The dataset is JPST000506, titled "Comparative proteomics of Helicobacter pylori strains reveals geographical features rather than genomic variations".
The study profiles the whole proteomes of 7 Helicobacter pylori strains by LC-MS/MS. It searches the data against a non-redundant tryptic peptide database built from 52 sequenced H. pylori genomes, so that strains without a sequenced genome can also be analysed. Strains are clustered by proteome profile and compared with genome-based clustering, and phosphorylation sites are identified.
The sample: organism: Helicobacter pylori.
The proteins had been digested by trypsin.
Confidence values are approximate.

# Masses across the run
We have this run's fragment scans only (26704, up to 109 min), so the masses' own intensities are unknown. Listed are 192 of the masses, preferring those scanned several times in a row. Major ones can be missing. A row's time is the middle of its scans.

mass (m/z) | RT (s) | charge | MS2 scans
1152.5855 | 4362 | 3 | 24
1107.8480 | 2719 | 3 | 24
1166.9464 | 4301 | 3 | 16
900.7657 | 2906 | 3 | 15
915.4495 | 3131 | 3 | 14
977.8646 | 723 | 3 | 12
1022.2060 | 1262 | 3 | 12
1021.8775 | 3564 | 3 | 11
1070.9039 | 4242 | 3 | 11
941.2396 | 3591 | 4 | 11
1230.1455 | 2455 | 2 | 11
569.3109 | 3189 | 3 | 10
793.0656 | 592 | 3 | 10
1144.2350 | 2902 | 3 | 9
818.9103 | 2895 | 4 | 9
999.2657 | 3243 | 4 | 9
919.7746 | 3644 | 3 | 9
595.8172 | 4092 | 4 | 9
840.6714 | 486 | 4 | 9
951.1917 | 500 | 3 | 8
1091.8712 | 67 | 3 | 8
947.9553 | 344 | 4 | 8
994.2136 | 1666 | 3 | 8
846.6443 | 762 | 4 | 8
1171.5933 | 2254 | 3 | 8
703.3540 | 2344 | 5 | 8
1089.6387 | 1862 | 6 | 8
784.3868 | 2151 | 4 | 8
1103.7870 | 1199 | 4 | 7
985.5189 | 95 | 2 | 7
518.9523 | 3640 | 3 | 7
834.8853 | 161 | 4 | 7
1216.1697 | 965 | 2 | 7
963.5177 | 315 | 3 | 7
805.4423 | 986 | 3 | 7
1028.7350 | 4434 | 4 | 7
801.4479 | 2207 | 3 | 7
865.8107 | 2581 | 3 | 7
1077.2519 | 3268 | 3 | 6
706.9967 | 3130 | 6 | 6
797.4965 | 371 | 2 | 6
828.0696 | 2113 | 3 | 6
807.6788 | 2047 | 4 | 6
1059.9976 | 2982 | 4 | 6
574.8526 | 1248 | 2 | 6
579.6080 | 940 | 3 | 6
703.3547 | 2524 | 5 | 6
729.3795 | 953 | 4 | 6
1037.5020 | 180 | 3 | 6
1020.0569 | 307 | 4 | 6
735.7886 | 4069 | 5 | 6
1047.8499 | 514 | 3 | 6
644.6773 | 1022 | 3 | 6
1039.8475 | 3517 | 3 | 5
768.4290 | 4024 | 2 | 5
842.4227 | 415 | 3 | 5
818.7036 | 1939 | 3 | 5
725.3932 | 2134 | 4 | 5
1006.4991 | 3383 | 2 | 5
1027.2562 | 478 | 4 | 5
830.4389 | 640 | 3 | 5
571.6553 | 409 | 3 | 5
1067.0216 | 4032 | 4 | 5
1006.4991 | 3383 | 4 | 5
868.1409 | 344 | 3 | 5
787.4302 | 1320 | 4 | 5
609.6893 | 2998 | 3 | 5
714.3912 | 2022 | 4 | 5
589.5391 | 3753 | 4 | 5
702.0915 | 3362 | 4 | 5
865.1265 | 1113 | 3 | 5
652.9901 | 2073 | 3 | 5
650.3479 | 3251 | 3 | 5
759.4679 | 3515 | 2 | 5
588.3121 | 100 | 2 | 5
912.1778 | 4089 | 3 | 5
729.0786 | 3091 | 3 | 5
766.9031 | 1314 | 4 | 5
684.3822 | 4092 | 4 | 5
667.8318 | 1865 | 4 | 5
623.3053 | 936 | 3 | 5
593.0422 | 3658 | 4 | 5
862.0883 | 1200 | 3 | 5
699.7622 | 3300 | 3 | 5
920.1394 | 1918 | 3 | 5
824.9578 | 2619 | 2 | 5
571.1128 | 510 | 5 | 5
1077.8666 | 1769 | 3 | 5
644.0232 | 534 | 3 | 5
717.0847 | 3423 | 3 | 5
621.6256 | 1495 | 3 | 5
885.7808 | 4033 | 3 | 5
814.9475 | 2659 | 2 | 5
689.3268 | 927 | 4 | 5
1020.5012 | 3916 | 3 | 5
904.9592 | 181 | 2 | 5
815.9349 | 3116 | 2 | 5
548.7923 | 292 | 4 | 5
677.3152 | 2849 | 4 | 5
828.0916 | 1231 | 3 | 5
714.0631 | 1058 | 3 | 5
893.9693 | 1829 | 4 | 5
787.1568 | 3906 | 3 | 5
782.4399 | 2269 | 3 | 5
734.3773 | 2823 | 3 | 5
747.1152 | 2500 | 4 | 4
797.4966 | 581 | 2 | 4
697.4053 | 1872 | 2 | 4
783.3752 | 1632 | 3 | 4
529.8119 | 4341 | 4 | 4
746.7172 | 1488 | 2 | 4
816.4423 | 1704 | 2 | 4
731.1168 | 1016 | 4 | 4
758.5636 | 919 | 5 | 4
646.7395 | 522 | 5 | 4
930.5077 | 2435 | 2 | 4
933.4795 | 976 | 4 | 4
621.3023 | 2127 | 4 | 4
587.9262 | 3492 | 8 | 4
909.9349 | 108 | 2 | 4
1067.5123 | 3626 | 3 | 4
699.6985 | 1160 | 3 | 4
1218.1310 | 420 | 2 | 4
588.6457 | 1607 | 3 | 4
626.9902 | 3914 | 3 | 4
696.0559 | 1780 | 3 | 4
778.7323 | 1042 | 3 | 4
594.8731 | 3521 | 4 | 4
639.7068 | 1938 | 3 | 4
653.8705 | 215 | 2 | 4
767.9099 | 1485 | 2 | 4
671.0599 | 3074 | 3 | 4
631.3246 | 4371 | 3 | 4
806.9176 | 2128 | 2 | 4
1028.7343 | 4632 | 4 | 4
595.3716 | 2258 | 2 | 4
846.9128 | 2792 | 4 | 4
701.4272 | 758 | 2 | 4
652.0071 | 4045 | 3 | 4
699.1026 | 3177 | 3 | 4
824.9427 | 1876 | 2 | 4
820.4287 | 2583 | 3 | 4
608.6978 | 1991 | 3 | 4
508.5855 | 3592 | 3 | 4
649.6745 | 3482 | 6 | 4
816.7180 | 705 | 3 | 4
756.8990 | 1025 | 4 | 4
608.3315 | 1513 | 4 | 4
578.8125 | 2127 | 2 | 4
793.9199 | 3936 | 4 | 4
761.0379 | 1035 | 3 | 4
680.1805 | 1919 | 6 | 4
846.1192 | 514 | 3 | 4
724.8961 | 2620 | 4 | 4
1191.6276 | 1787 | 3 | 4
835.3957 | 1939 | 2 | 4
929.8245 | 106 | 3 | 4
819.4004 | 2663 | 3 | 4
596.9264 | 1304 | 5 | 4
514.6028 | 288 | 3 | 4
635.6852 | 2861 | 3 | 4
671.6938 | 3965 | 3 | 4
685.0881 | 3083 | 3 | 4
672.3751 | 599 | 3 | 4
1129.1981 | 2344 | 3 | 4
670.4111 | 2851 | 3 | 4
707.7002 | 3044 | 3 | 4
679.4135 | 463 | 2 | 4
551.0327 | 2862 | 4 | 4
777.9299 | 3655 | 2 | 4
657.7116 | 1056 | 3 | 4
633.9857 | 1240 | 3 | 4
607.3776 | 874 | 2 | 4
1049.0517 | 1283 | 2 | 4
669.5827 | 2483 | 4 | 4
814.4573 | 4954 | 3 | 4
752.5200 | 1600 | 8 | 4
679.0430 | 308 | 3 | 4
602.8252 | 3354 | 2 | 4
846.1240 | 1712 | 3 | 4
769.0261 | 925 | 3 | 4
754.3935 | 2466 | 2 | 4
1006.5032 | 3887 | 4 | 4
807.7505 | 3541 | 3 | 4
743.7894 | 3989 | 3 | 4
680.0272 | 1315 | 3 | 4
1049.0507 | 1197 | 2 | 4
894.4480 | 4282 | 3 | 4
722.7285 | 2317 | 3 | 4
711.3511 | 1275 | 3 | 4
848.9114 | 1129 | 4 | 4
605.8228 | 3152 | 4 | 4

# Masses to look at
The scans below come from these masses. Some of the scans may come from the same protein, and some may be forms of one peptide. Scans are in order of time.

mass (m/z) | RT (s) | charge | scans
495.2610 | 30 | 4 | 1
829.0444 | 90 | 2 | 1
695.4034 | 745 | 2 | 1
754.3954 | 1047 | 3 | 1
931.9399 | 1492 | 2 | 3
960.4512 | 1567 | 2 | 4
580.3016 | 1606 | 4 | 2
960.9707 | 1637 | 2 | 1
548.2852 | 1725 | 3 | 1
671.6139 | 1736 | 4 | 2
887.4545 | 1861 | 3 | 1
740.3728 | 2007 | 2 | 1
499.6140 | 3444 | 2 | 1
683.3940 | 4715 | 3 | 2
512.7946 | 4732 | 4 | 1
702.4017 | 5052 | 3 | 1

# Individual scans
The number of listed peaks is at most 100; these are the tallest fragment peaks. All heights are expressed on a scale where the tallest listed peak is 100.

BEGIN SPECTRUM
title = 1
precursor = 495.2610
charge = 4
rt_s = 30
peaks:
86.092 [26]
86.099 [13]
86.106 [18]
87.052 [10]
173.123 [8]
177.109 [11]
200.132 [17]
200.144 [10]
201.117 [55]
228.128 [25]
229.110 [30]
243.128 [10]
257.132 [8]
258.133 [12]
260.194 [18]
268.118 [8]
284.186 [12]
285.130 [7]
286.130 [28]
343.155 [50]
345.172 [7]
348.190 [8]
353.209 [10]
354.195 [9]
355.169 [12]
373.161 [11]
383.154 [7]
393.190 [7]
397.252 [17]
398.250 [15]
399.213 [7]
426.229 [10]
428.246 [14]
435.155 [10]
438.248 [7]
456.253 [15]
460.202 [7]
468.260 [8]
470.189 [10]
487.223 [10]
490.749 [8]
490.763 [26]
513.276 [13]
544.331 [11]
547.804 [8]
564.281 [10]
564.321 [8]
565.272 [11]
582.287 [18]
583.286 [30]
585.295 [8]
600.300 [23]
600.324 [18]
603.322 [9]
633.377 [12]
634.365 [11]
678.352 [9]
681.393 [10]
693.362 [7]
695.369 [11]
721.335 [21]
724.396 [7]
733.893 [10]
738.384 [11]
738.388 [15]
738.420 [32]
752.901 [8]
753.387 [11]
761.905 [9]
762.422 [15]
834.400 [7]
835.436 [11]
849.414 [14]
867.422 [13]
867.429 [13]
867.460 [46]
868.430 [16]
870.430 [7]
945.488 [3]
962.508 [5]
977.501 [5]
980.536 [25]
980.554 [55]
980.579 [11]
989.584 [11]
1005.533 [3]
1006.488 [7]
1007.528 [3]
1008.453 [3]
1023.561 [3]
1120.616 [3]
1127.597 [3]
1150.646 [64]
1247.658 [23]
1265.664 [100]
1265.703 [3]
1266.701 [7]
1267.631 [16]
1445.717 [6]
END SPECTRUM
Marked peaks: {"y2 +LK": 260.194, "y3 +H": 397.252, "y4 +F": 544.331, "y5 +H": 681.393, "y7 +EG": 867.460, "y8 +I": 980.536, "y8++": 490.763, "y10 +GI": 1150.646, "y11 +D": 1265.664, "y14++ +GSI": 761.905, "b3 +DLN": 343.155, "b4 +I": 456.253, "b5 +G": 513.276, "b6 +S": 600.300, "y8-H2O": 962.508, "y11-H2O": 1247.658, "y13-H2O++": 724.396, "y14-H2O++": 752.901, "y14-NH3++": 753.387, "b6-H2O": 582.287, "b7-H2O": 695.369, "b9-H2O": 867.422}
Best hit: DLNIGSIDGIIEGHFHLK (very high, 99%)
From: UDP-2,3-diacylglucosamine diphosphatase (F7218_05895, A0A7K1P102)

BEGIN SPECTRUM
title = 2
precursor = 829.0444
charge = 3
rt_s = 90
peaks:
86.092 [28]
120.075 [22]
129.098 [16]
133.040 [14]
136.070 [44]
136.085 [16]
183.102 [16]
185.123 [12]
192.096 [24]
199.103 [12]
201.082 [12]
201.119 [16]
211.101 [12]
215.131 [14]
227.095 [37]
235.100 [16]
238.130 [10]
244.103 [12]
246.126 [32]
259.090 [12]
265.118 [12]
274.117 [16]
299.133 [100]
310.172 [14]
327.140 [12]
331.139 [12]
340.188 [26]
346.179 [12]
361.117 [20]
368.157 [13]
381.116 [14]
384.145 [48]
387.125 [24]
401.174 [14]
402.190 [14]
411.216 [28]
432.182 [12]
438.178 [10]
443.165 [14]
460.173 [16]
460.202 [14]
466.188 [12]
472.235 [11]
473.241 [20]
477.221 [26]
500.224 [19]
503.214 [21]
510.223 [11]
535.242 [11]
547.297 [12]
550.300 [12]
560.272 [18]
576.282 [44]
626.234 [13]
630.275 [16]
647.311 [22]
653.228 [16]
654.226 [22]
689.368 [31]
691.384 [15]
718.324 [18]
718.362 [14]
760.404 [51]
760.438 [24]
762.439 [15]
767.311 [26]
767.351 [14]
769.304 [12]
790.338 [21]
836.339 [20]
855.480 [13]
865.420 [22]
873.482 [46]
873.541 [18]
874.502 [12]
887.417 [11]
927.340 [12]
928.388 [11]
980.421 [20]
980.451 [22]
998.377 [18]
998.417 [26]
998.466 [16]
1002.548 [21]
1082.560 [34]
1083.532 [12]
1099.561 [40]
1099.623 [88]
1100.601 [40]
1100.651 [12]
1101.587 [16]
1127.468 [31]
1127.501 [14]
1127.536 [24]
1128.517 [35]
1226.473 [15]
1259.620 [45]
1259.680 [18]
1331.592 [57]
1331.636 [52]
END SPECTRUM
Marked peaks: {"y3 +GNR": 346.179, "y4 +M": 477.221, "y5 +V": 576.282, "y6 +I": 689.368, "y7 +A": 760.404, "y8 +L": 873.482, "y9 +E": 1002.548, "y10 +P": 1099.561, "y10++": 550.300, "y11 +C[+57.0215]": 1259.620, "b2 +C[+57.0215]I": 274.117, "b5 +YC[+57.0215]G": 654.226, "b6 +L": 767.311, "b7 +C[+57.0215]": 927.340, "b8 +A": 998.377, "b10 +EV": 1226.473, "y4-NH3": 460.202, "y10-NH3": 1082.560, "a1": 133.040, "a2": 246.126, "a5": 626.234, "int C[+57.0215]GL": 331.139, "int YC[+57.0215]G": 381.116, "int PELA": 411.216}
Best hit: C[+57.0215]IYC[+57.0215]GLC[+57.0215]AEVC[+57.0215]PELAIVMGNR (very high, 99%)
From: NADH-quinone oxidoreductase subunit I (nuoI, Q9ZJV9)

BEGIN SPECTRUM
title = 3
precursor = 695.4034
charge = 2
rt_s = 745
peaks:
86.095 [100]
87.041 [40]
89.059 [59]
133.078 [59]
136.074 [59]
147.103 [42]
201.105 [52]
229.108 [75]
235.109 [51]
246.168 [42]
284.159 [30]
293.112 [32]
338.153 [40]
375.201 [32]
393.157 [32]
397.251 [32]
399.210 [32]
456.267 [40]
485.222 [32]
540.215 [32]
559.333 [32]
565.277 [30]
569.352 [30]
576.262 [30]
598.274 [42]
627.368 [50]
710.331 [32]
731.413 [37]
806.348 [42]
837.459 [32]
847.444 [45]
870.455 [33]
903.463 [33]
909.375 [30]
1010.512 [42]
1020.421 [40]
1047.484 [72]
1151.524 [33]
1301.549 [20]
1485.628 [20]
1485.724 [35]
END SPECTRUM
Marked peaks: nothing assigned
Best hit: none found

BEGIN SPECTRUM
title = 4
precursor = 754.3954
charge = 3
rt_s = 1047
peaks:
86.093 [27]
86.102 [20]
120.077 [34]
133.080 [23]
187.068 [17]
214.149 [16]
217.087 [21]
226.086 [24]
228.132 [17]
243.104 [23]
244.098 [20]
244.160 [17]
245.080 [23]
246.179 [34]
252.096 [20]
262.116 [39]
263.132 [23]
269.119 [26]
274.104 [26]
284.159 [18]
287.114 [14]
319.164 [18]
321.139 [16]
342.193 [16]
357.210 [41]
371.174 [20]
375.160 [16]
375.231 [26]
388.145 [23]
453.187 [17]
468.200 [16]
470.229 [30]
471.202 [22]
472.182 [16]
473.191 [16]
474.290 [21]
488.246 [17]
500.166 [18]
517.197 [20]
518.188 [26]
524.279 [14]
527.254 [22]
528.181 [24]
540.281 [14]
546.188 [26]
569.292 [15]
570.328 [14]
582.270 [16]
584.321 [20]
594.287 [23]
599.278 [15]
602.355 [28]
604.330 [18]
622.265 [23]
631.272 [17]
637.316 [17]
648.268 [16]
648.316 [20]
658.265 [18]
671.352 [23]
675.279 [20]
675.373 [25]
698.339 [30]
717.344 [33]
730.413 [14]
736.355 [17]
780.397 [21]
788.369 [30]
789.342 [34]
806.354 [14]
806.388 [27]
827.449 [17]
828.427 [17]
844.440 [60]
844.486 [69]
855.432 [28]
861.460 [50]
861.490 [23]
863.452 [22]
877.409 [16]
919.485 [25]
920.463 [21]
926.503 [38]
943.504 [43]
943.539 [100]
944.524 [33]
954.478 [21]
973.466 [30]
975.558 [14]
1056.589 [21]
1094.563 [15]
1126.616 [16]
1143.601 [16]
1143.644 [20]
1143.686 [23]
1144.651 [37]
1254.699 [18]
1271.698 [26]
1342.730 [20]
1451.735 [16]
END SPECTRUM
Marked peaks: {"y2 +VK": 246.179, "y4 +VE": 474.290, "y5 +Q": 602.355, "y6 +Q": 730.413, "y7 +N": 844.440, "y8 +V": 943.504, "y9 +L": 1056.589, "y10 +S": 1143.644, "y11 +Q": 1271.698, "y12 +A": 1342.730, "b2 +FN": 262.116, "b8": 806.354, "y3-H2O": 357.210, "y8-NH3": 926.503, "y10-NH3": 1126.616, "b5-H2O": 517.197, "b5-NH3": 518.188, "b6-NH3": 631.272, "b8-H2O": 788.369, "b8-NH3": 789.342, "b10-NH3": 973.466, "int SAD": 274.104, "int NSAD": 388.145, "Imm-L/I": 86.093}
Best hit: FNSADISALAQSLVNQQVEVK (very high, 99%)
From: DUF1523 domain-containing protein (C2R72_00290, A0A2T6VYL2)

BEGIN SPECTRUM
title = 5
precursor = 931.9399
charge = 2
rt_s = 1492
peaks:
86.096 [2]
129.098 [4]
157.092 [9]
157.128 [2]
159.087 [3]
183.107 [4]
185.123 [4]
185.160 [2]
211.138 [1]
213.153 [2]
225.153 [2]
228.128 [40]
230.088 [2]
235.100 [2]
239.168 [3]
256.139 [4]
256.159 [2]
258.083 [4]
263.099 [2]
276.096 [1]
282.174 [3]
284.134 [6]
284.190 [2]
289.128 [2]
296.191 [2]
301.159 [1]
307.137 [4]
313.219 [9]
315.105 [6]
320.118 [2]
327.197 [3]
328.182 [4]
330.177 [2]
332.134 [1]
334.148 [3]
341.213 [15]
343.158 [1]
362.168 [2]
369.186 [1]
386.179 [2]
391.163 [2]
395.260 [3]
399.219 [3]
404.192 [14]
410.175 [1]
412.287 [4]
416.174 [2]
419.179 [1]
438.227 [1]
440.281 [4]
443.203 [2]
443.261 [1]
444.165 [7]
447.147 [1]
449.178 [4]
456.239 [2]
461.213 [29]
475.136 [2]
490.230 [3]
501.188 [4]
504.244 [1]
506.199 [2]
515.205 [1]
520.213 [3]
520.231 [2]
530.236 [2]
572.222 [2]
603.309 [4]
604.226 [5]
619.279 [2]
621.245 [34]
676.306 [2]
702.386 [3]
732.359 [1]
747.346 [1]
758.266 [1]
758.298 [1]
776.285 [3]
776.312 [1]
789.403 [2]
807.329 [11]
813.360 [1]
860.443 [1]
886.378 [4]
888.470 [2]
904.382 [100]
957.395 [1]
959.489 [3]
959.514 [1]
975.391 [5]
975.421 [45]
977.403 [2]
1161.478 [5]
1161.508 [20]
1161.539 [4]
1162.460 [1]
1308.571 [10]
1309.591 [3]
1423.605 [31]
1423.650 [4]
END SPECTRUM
Marked peaks: {"y3 +PC[+57.0215]K": 404.192, "y4 +G": 461.213, "y5 +C[+57.0215]": 621.245, "y6 +W": 807.329, "y7 +P": 904.382, "y8 +A": 975.421, "y9 +W": 1161.508, "y10 +F": 1308.571, "y11 +D": 1423.605, "b4": 341.213, "b5 +V": 440.281, "b7 +DF": 702.386, "b8 +W": 888.470, "b9 +A": 959.489, "y5-NH3": 604.226, "int APWC[+57.0215]": 515.205, "Imm-L/I": 86.096}
Best hit: GVALVDFWAPWC[+57.0215]GPC[+57.0215]K (very high, 99%)
From: Thioredoxin (trxA, P66928)

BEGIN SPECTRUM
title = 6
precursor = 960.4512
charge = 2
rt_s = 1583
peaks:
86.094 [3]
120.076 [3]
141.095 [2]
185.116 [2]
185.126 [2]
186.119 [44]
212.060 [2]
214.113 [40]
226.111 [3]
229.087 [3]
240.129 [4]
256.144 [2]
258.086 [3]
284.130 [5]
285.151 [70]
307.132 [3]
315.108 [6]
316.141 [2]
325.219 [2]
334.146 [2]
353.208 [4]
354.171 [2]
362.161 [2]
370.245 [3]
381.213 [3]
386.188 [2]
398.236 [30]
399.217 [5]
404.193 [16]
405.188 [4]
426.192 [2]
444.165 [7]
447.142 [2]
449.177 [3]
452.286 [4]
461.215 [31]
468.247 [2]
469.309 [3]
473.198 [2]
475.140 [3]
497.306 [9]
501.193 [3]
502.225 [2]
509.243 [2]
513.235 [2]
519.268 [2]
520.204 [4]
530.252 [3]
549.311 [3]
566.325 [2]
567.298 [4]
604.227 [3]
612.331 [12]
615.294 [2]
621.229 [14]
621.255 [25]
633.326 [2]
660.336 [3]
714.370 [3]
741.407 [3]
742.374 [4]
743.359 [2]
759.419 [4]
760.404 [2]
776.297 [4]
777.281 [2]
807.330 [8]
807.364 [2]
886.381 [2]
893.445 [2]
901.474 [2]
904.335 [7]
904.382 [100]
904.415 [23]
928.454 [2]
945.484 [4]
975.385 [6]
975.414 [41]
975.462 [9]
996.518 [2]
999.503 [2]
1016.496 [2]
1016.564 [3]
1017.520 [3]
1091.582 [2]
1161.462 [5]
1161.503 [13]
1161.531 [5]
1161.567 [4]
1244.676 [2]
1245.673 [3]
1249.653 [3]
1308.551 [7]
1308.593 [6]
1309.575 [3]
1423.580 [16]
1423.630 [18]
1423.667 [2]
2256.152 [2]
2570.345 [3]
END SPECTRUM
Relative to scan 5, the neutral mass is about 57.02 Da heavier. Recurring here: that scan's y4, y5, y6, y7, y8, y9, y10 and y11. Moved by the same mass: that scan's b4 to 398.236, b5 to 497.306, b8 to 945.484, b9 to 1016.496.
Marked peaks: {"y3 +PC[+57.0215]K": 404.193, "y4 +G": 461.215, "y5 +C[+57.0215]": 621.255, "y6 +W": 807.330, "y7 +P": 904.382, "y8 +A": 975.414, "y9 +W": 1161.503, "y10 +F": 1308.551, "y11 +D": 1423.580, "b3 +[+57.0215]-GVA": 285.151, "b4 +L": 398.236, "b5 +V": 497.306, "b6 +D": 612.331, "b8 +FW": 945.484, "b9 +A": 1016.496, "y5-NH3": 604.227, "b7-H2O": 741.407, "a4": 370.245, "a5": 469.309, "int AL": 185.126, "int C[+57.0215]GP": 315.108, "int FWA": 405.188, "int PWC[+57.0215]": 444.165, "int DFW": 449.177, "int C[+57.0215]GPC[+57.0215]": 475.140, "int PWC[+57.0215]G": 501.193, "Imm-L/I": 86.094}
Best hit: [+57.0215]-GVALVDFWAPWC[+57.0215]GPC[+57.0215]K (moderate, 70%)
From: Thioredoxin (trxA, P66928), if the peptide is right

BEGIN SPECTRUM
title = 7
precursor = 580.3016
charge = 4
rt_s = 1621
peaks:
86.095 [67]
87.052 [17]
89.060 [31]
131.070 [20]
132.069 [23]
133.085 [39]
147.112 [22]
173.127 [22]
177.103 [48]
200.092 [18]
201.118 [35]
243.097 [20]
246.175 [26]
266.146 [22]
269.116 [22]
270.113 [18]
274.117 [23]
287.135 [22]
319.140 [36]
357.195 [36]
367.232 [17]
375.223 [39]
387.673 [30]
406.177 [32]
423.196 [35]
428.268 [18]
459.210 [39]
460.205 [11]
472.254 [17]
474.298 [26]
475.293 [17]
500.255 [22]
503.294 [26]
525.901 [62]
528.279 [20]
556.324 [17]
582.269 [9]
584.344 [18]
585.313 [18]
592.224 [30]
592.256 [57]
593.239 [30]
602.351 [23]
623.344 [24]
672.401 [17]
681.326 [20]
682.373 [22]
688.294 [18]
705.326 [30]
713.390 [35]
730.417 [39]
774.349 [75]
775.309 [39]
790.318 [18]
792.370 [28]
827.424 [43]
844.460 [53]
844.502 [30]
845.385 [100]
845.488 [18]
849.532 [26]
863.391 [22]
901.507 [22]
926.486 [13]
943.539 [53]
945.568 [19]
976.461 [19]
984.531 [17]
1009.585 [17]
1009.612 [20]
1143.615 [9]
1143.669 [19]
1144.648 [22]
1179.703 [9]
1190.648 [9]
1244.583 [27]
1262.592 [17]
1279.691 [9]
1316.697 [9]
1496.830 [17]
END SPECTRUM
Compared with scan 4, the neutral mass is about 57.01 Da heavier. Shared peaks include that scan's y4, y5 and y6.
Marked peaks: {"y1 +K": 147.112, "y3 +EV": 375.223, "y4 +V": 474.298, "y5 +Q": 602.351, "y6 +Q": 730.417, "y7 +N": 844.460, "y8 +V": 943.539, "y10 +SL": 1143.615, "b2 +[+57.0215]-FN": 319.140, "b3 +S": 406.177, "b6 +ADI": 705.326, "b8 +SA": 863.391, "b9 +L": 976.461, "b12 +AQS": 1262.592, "y5-H2O": 584.344, "y5-NH3": 585.313, "y6-NH3": 713.390, "y6-NH3++": 357.195, "y7-NH3": 827.424, "y8-NH3": 926.486, "b6-NH3": 688.294, "b7-H2O": 774.349, "b8-H2O": 845.385, "b12-H2O": 1244.583, "a1": 177.103, "int AQS": 287.135, "Imm-L/I": 86.095}
Best hit: [+57.0215]-FNSADISALAQSLVNQQVEVK (moderate, 70%)
From: DUF1523 domain-containing protein (C2R72_00290, A0A2T6VYL2), if the peptide is right

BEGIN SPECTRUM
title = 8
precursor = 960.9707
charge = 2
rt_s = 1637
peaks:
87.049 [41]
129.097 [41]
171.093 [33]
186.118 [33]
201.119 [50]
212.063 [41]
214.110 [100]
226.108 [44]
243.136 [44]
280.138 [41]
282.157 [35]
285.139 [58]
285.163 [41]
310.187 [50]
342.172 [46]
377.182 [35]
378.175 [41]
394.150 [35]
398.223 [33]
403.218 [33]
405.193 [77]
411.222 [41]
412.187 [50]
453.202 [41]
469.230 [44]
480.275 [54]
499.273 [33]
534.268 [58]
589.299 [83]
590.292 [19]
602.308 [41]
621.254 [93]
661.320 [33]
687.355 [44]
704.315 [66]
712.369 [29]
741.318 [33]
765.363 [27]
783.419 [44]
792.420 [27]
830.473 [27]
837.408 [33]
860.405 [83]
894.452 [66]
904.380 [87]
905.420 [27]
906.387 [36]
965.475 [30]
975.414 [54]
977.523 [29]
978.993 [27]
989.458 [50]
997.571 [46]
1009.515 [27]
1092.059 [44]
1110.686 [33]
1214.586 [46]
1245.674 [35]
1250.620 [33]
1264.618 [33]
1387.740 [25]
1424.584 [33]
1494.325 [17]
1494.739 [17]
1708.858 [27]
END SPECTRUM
Marked peaks: nothing assigned
Best hit: not identified

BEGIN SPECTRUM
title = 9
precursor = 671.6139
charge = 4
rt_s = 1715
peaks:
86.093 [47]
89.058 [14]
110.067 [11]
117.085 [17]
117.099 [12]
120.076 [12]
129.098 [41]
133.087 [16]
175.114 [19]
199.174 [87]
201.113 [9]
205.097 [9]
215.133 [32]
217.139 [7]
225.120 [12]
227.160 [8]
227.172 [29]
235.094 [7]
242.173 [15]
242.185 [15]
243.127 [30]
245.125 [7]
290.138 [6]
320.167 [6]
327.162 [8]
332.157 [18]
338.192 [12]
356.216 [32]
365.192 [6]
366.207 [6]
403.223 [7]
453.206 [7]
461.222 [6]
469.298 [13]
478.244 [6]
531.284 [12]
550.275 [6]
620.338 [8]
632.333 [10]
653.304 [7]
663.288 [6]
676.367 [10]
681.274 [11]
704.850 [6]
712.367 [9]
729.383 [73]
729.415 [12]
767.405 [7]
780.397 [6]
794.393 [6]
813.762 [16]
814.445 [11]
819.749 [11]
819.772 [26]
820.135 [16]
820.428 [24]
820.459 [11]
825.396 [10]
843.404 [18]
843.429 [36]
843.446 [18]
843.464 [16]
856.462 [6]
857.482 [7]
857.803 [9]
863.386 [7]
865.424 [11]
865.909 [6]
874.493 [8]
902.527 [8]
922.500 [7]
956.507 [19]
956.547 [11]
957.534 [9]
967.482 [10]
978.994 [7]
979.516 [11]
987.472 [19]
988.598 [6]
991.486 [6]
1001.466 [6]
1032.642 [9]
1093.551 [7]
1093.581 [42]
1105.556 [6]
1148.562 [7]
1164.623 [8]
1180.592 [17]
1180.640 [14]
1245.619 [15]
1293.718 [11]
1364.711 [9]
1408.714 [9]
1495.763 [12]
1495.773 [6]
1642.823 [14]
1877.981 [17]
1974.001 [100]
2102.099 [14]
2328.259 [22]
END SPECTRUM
Marked peaks: {"y3 +LDR": 403.223, "y4 +Q": 531.284, "y5 +T": 632.333, "y6 +P": 729.383, "y6++": 365.192, "y7 +N": 843.429, "y8 +L": 956.507, "y9 +H": 1093.581, "y10 +S": 1180.592, "y12 +DL": 1408.714, "y12++": 704.850, "y13 +S": 1495.763, "y14 +F": 1642.823, "y15++ +S": 865.424, "y17 +PF": 1974.001, "y17++": 987.472, "y18 +K": 2102.099, "y20 +LL": 2328.259, "y20++": 1164.623, "y21+++ +E": 819.772, "b2 +LL": 227.172, "b3 +E": 356.216, "b4 +L": 469.298, "y6-NH3": 712.367, "y17-NH3++": 978.994, "int PTQ": 327.162, "int PFS": 332.157, "int DLSH": 453.206}
Best hit: LLELLKPFSFSDLSHLNPTQLDR (very high, 99%)
From: a variant or close relative of Glutamate--tRNA ligase 1 (gltX1, P96551)

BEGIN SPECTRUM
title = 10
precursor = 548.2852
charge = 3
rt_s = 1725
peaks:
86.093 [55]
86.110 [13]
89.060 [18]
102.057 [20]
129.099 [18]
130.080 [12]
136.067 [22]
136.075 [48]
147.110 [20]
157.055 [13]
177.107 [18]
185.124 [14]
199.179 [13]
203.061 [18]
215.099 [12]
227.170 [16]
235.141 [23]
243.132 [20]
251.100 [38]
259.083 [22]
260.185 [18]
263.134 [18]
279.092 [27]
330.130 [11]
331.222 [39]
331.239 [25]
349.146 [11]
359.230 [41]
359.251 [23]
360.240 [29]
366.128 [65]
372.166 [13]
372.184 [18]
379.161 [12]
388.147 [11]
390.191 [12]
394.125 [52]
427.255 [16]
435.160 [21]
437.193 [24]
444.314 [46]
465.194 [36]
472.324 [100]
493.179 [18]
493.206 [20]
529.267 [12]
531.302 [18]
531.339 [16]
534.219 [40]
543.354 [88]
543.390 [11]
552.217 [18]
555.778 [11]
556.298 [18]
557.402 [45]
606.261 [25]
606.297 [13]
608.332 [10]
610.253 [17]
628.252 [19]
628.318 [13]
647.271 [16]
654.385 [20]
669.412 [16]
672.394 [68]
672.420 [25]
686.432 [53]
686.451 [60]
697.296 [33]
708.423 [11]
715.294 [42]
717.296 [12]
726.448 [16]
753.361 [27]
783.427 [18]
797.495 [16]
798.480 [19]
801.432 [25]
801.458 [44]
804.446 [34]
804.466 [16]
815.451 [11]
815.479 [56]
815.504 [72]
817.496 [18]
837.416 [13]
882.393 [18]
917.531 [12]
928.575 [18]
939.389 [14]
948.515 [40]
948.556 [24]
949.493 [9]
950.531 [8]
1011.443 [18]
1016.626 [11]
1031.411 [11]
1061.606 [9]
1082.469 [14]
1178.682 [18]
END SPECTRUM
Marked peaks: {"y3 +ALK": 331.239, "y4 +I": 444.314, "y5 +L": 557.402, "y6 +E": 686.451, "y7 +E": 815.479, "y8 +I": 928.575, "y10 +YS": 1178.682, "b3 +SDY": 366.128, "b4 +V": 465.194, "b5 +Y": 628.252, "b6 +S": 715.294, "y6-NH3": 669.412, "b5-H2O": 610.253, "b6-H2O": 697.296, "int ELIA": 427.255, "Imm-L/I": 86.093, "Imm-Y": 136.075}
Best hit: SDYVYSIEELIALK (very high, 99%)
From: DUF2156 domain-containing protein (B0X69_06850, A0A3N5D827)

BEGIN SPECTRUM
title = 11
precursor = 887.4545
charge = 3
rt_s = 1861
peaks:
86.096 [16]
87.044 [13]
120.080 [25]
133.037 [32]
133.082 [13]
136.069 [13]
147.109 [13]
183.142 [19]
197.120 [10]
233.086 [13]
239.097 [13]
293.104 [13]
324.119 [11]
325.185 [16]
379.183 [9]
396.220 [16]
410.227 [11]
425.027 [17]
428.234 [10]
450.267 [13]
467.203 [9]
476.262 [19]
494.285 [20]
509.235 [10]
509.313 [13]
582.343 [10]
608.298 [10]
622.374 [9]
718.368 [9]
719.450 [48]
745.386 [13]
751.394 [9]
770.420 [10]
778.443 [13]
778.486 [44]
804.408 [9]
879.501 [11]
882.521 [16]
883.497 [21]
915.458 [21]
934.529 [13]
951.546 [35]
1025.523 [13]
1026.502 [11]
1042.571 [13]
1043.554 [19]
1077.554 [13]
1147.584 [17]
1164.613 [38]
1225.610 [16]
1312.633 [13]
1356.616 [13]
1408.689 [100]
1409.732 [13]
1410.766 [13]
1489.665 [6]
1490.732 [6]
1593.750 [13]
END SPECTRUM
Marked peaks: {"y6": 751.394, "y8 +YY": 1077.554, "y11 +PSF": 1408.689, "y20++": 1225.610, "b5": 509.313, "b7 +PI": 719.450, "b8 +Y": 882.521, "b9-NH3": 1025.523, "Imm-L/I": 86.096, "Imm-F": 120.080}
Best hit: IPLNAPIYC[+57.0215]PLPSFYYEQSLFK (high, 90%)
From: UDP-2,3-diacylglucosamine diphosphatase (F7218_05895, A0A7K1P102)

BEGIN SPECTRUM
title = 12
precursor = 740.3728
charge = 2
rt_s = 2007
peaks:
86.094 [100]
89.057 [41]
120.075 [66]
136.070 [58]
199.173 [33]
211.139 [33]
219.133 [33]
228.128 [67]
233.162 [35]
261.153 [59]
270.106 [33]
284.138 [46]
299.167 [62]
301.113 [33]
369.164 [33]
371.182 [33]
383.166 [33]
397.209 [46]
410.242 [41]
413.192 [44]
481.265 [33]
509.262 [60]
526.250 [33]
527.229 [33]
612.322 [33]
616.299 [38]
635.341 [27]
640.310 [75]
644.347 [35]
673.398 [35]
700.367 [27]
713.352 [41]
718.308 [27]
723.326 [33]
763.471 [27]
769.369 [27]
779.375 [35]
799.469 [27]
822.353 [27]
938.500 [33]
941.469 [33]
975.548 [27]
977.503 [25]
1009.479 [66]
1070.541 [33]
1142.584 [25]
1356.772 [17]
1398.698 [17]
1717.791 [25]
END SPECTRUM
Marked peaks: nothing assigned
Best hit: unknown

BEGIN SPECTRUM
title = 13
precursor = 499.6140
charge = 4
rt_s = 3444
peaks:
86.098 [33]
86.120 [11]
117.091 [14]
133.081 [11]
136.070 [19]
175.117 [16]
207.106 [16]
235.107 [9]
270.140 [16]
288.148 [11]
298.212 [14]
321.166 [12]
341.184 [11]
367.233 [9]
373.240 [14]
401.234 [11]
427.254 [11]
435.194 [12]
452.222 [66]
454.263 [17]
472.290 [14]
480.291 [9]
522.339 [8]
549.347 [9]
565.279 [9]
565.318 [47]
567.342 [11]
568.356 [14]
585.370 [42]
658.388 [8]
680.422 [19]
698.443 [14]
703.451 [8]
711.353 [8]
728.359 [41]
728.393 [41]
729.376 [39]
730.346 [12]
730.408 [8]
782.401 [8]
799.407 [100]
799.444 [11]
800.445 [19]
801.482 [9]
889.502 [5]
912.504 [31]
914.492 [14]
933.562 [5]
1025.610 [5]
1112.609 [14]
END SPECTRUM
Marked peaks: nothing assigned
Best hit: unknown
Part of the spectrum fits: ALLSSLIAYLNYR (3+, m/z 499.61): b3 298.212, y3 452.222, b7 698.443, y6 799.407, y9 1112.609

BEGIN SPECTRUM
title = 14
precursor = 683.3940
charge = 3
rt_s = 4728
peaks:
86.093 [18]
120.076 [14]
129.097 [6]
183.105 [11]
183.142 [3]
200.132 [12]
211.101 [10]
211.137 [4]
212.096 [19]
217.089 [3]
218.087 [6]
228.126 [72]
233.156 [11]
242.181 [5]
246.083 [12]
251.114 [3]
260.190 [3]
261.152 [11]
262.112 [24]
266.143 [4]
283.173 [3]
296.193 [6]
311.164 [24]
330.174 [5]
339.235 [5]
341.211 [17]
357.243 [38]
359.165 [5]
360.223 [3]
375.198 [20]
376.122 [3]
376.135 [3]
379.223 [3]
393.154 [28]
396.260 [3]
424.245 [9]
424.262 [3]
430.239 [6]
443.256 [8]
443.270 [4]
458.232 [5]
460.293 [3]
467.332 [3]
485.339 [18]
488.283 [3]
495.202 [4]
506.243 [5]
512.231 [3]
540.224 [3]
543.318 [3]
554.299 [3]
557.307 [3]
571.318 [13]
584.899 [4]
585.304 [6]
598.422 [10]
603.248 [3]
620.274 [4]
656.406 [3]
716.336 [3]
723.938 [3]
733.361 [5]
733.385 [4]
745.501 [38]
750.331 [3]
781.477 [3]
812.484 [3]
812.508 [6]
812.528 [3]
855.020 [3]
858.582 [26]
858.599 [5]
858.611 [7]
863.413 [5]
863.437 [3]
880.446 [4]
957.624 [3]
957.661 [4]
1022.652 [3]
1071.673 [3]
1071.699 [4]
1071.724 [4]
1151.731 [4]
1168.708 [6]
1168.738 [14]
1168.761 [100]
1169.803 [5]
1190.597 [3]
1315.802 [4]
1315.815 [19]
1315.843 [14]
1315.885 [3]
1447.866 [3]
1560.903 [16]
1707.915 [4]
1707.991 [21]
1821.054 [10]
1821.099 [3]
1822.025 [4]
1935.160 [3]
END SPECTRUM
Marked peaks: {"y3 +PLK": 357.243, "y4 +K": 485.339, "y5 +L": 598.422, "y6 +F": 745.501, "y7 +I": 858.582, "y8 +V": 957.661, "y9 +N": 1071.699, "y10 +P": 1168.738, "y11 +F": 1315.815, "y12++ +M": 723.938, "y13 +N": 1560.903, "y14 +F": 1707.991, "y15 +L": 1821.054, "b4": 488.283, "b6 +NM": 733.361, "b7 +F": 880.446, "b10 +PNV": 1190.597, "y4-H2O": 467.332, "y10-NH3": 1151.731, "b5-NH3": 585.304, "b6-NH3": 716.336, "b7-NH3": 863.413, "a4": 460.293, "int LFNM": 506.243, "int FNMF": 540.224}
Best hit: INLFNMFPNVIFLKPLK (low, 50%); alternatively INLFNMFPNVIFIKPLK (low, 50%)
These differ only by I and L, which have the same mass.
From: DUF1523 domain-containing protein (C2R72_00290, A0A2T6VYL2)

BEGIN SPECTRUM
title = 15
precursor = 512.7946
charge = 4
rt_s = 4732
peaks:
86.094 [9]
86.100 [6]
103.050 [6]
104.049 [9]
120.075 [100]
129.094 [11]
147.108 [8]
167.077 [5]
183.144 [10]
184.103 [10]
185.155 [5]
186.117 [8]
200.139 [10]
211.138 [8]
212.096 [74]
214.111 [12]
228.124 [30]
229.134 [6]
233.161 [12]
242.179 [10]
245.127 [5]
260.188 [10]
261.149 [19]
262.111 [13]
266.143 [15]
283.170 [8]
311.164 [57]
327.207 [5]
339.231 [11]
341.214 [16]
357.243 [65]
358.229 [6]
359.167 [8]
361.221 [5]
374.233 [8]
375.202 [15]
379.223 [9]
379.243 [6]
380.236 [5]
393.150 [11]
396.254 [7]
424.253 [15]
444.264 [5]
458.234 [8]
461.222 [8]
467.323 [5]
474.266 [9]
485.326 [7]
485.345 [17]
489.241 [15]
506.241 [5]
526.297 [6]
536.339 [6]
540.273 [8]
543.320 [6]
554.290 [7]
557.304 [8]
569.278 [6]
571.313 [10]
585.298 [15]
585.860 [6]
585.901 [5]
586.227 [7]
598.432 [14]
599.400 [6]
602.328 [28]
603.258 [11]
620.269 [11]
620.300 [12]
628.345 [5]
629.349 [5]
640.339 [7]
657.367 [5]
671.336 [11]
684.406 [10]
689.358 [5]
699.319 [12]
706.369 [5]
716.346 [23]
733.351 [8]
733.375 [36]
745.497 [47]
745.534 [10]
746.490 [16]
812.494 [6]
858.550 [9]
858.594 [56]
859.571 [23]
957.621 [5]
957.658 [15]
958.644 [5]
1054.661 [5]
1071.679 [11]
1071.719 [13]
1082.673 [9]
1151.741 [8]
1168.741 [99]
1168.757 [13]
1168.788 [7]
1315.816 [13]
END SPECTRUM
Marked peaks: {"y3 +PLK": 357.243, "y4 +K": 485.345, "y5 +L": 598.432, "y6 +F": 745.497, "y7 +I": 858.594, "y8 +V": 957.658, "y9 +N": 1071.679, "y9++": 536.339, "y10 +P": 1168.741, "y11 +F": 1315.816, "b3 +INL": 341.214, "b5 +FN": 602.328, "b6 +M": 733.375, "y9-NH3": 1054.661, "y10-NH3": 1151.741, "b5-NH3": 585.298, "b6-NH3": 716.346, "a2": 200.139, "int NLF": 375.202, "int PNVI": 424.253, "int LFNM": 506.241, "int PNVIFL": 684.406, "Imm-L/I": 86.094}
Best hit: INLFNMFPNVIFLKPLK (low, 50%); alternatively INLFNMFPNVIFIKPLK (low, 50%)
These differ only by I and L, which have the same mass.
From: DUF1523 domain-containing protein (C2R72_00290, A0A2T6VYL2)

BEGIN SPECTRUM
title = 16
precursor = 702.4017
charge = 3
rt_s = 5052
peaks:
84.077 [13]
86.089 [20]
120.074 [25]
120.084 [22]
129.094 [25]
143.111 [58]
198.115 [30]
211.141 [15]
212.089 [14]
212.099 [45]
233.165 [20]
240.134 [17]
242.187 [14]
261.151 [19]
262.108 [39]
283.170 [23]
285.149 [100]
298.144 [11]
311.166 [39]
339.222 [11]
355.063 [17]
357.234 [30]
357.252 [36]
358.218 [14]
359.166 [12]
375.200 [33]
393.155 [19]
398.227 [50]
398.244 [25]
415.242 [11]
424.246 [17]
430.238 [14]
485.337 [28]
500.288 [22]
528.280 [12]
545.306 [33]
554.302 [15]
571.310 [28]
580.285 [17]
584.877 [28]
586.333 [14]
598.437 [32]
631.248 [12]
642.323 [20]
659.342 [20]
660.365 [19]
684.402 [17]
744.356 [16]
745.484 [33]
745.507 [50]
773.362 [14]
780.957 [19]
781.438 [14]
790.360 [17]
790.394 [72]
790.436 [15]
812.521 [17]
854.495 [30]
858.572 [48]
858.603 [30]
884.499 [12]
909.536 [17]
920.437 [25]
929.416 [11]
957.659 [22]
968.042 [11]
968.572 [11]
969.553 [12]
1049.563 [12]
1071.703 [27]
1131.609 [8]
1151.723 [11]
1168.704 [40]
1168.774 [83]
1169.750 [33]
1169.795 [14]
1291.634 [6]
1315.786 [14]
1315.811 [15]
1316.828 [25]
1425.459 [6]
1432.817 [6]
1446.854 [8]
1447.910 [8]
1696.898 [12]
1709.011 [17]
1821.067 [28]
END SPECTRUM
Marked peaks: {"y3 +PLK": 357.252, "y4 +K": 485.337, "y5 +L": 598.437, "y6 +F": 745.507, "y7 +I": 858.572, "y8 +V": 957.659, "y9 +N": 1071.703, "y10++ +P": 584.877, "y11 +F": 1315.811, "y12 +M": 1446.854, "y13++ +N": 780.957, "y14++ +F": 854.495, "y15 +L": 1821.067, "y16++ +N": 968.042, "b3 +[+57.0215]-INL": 398.244, "b4 +F": 545.306, "b5 +N": 659.342, "b6 +M": 790.394, "y2-H2O": 242.187, "y10-NH3": 1151.723, "b4-NH3": 528.280, "b5-NH3": 642.323, "b6-NH3": 773.362, "b7-NH3": 920.437, "Imm-F": 120.084}
Best hit: [+57.0215]-INLFNMFPNVIFLKPLK (moderate, 65%); alternatively [+57.0215]-INLFNMFPNVIFIKPLK (very low, 15%)
These differ only by I and L, which have the same mass.
From: DUF1523 domain-containing protein (C2R72_00290, A0A2T6VYL2)

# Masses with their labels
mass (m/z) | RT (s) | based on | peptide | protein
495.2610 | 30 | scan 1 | DLNIGSIDGIIEGHFHLK | UDP-2,3-diacylglucosamine diphosphatase (A0A7K1P102)
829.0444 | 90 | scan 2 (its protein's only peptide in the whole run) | C[+57.0215]IYC[+57.0215]GLC[+57.0215]AEVC[+57.0215]PELAIVMGNR | nuoI (rests on one peptide)
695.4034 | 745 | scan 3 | unlabelled | -
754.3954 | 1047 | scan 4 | FNSADISALAQSLVNQQVEVK | DUF1523 domain-containing protein (A0A2T6VYL2)
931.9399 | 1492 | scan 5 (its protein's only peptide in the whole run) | GVALVDFWAPWC[+57.0215]GPC[+57.0215]K | trxA (rests on one peptide)
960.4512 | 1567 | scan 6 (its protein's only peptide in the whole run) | [+57.0215]-GVALVDFWAPWC[+57.0215]GPC[+57.0215]K (uncertain) | trxA, if the peptide is right (rests on one peptide)
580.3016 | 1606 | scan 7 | [+57.0215]-FNSADISALAQSLVNQQVEVK (uncertain) | DUF1523 domain-containing protein (A0A2T6VYL2), if the peptide is right
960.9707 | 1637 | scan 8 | unlabelled | -
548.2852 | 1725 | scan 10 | SDYVYSIEELIALK | DUF2156 domain-containing protein (A0A3N5D827)
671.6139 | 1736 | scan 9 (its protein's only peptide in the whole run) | LLELLKPFSFSDLSHLNPTQLDR | a variant or close relative of gltX1 (rests on one peptide)
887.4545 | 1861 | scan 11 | IPLNAPIYC[+57.0215]PLPSFYYEQSLFK | UDP-2,3-diacylglucosamine diphosphatase (A0A7K1P102)
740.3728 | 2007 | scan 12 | unlabelled | -
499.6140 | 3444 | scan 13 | unlabelled | -
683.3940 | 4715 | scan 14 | INLFNMFPNVIFLKPLK (I or L uncertain) | DUF1523 domain-containing protein (A0A2T6VYL2)
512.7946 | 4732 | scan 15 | INLFNMFPNVIFLKPLK (I or L uncertain) | DUF1523 domain-containing protein (A0A2T6VYL2)
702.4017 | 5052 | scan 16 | [+57.0215]-INLFNMFPNVIFLKPLK (I or L uncertain) | DUF1523 domain-containing protein (A0A2T6VYL2)

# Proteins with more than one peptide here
- Scans 1 and 11: 2 peptides of UDP-2,3-diacylglucosamine diphosphatase (F7218_05895, A0A7K1P102). These scans cover residues 195-212 and 217-238 of its 252 residues.
- Scans 4, 14, 15 and 16: 2 peptides of DUF1523 domain-containing protein (C2R72_00290, A0A2T6VYL2). These scans cover residues 97-117 and 123-139 of its 177 residues. Scan 7 may belong here too.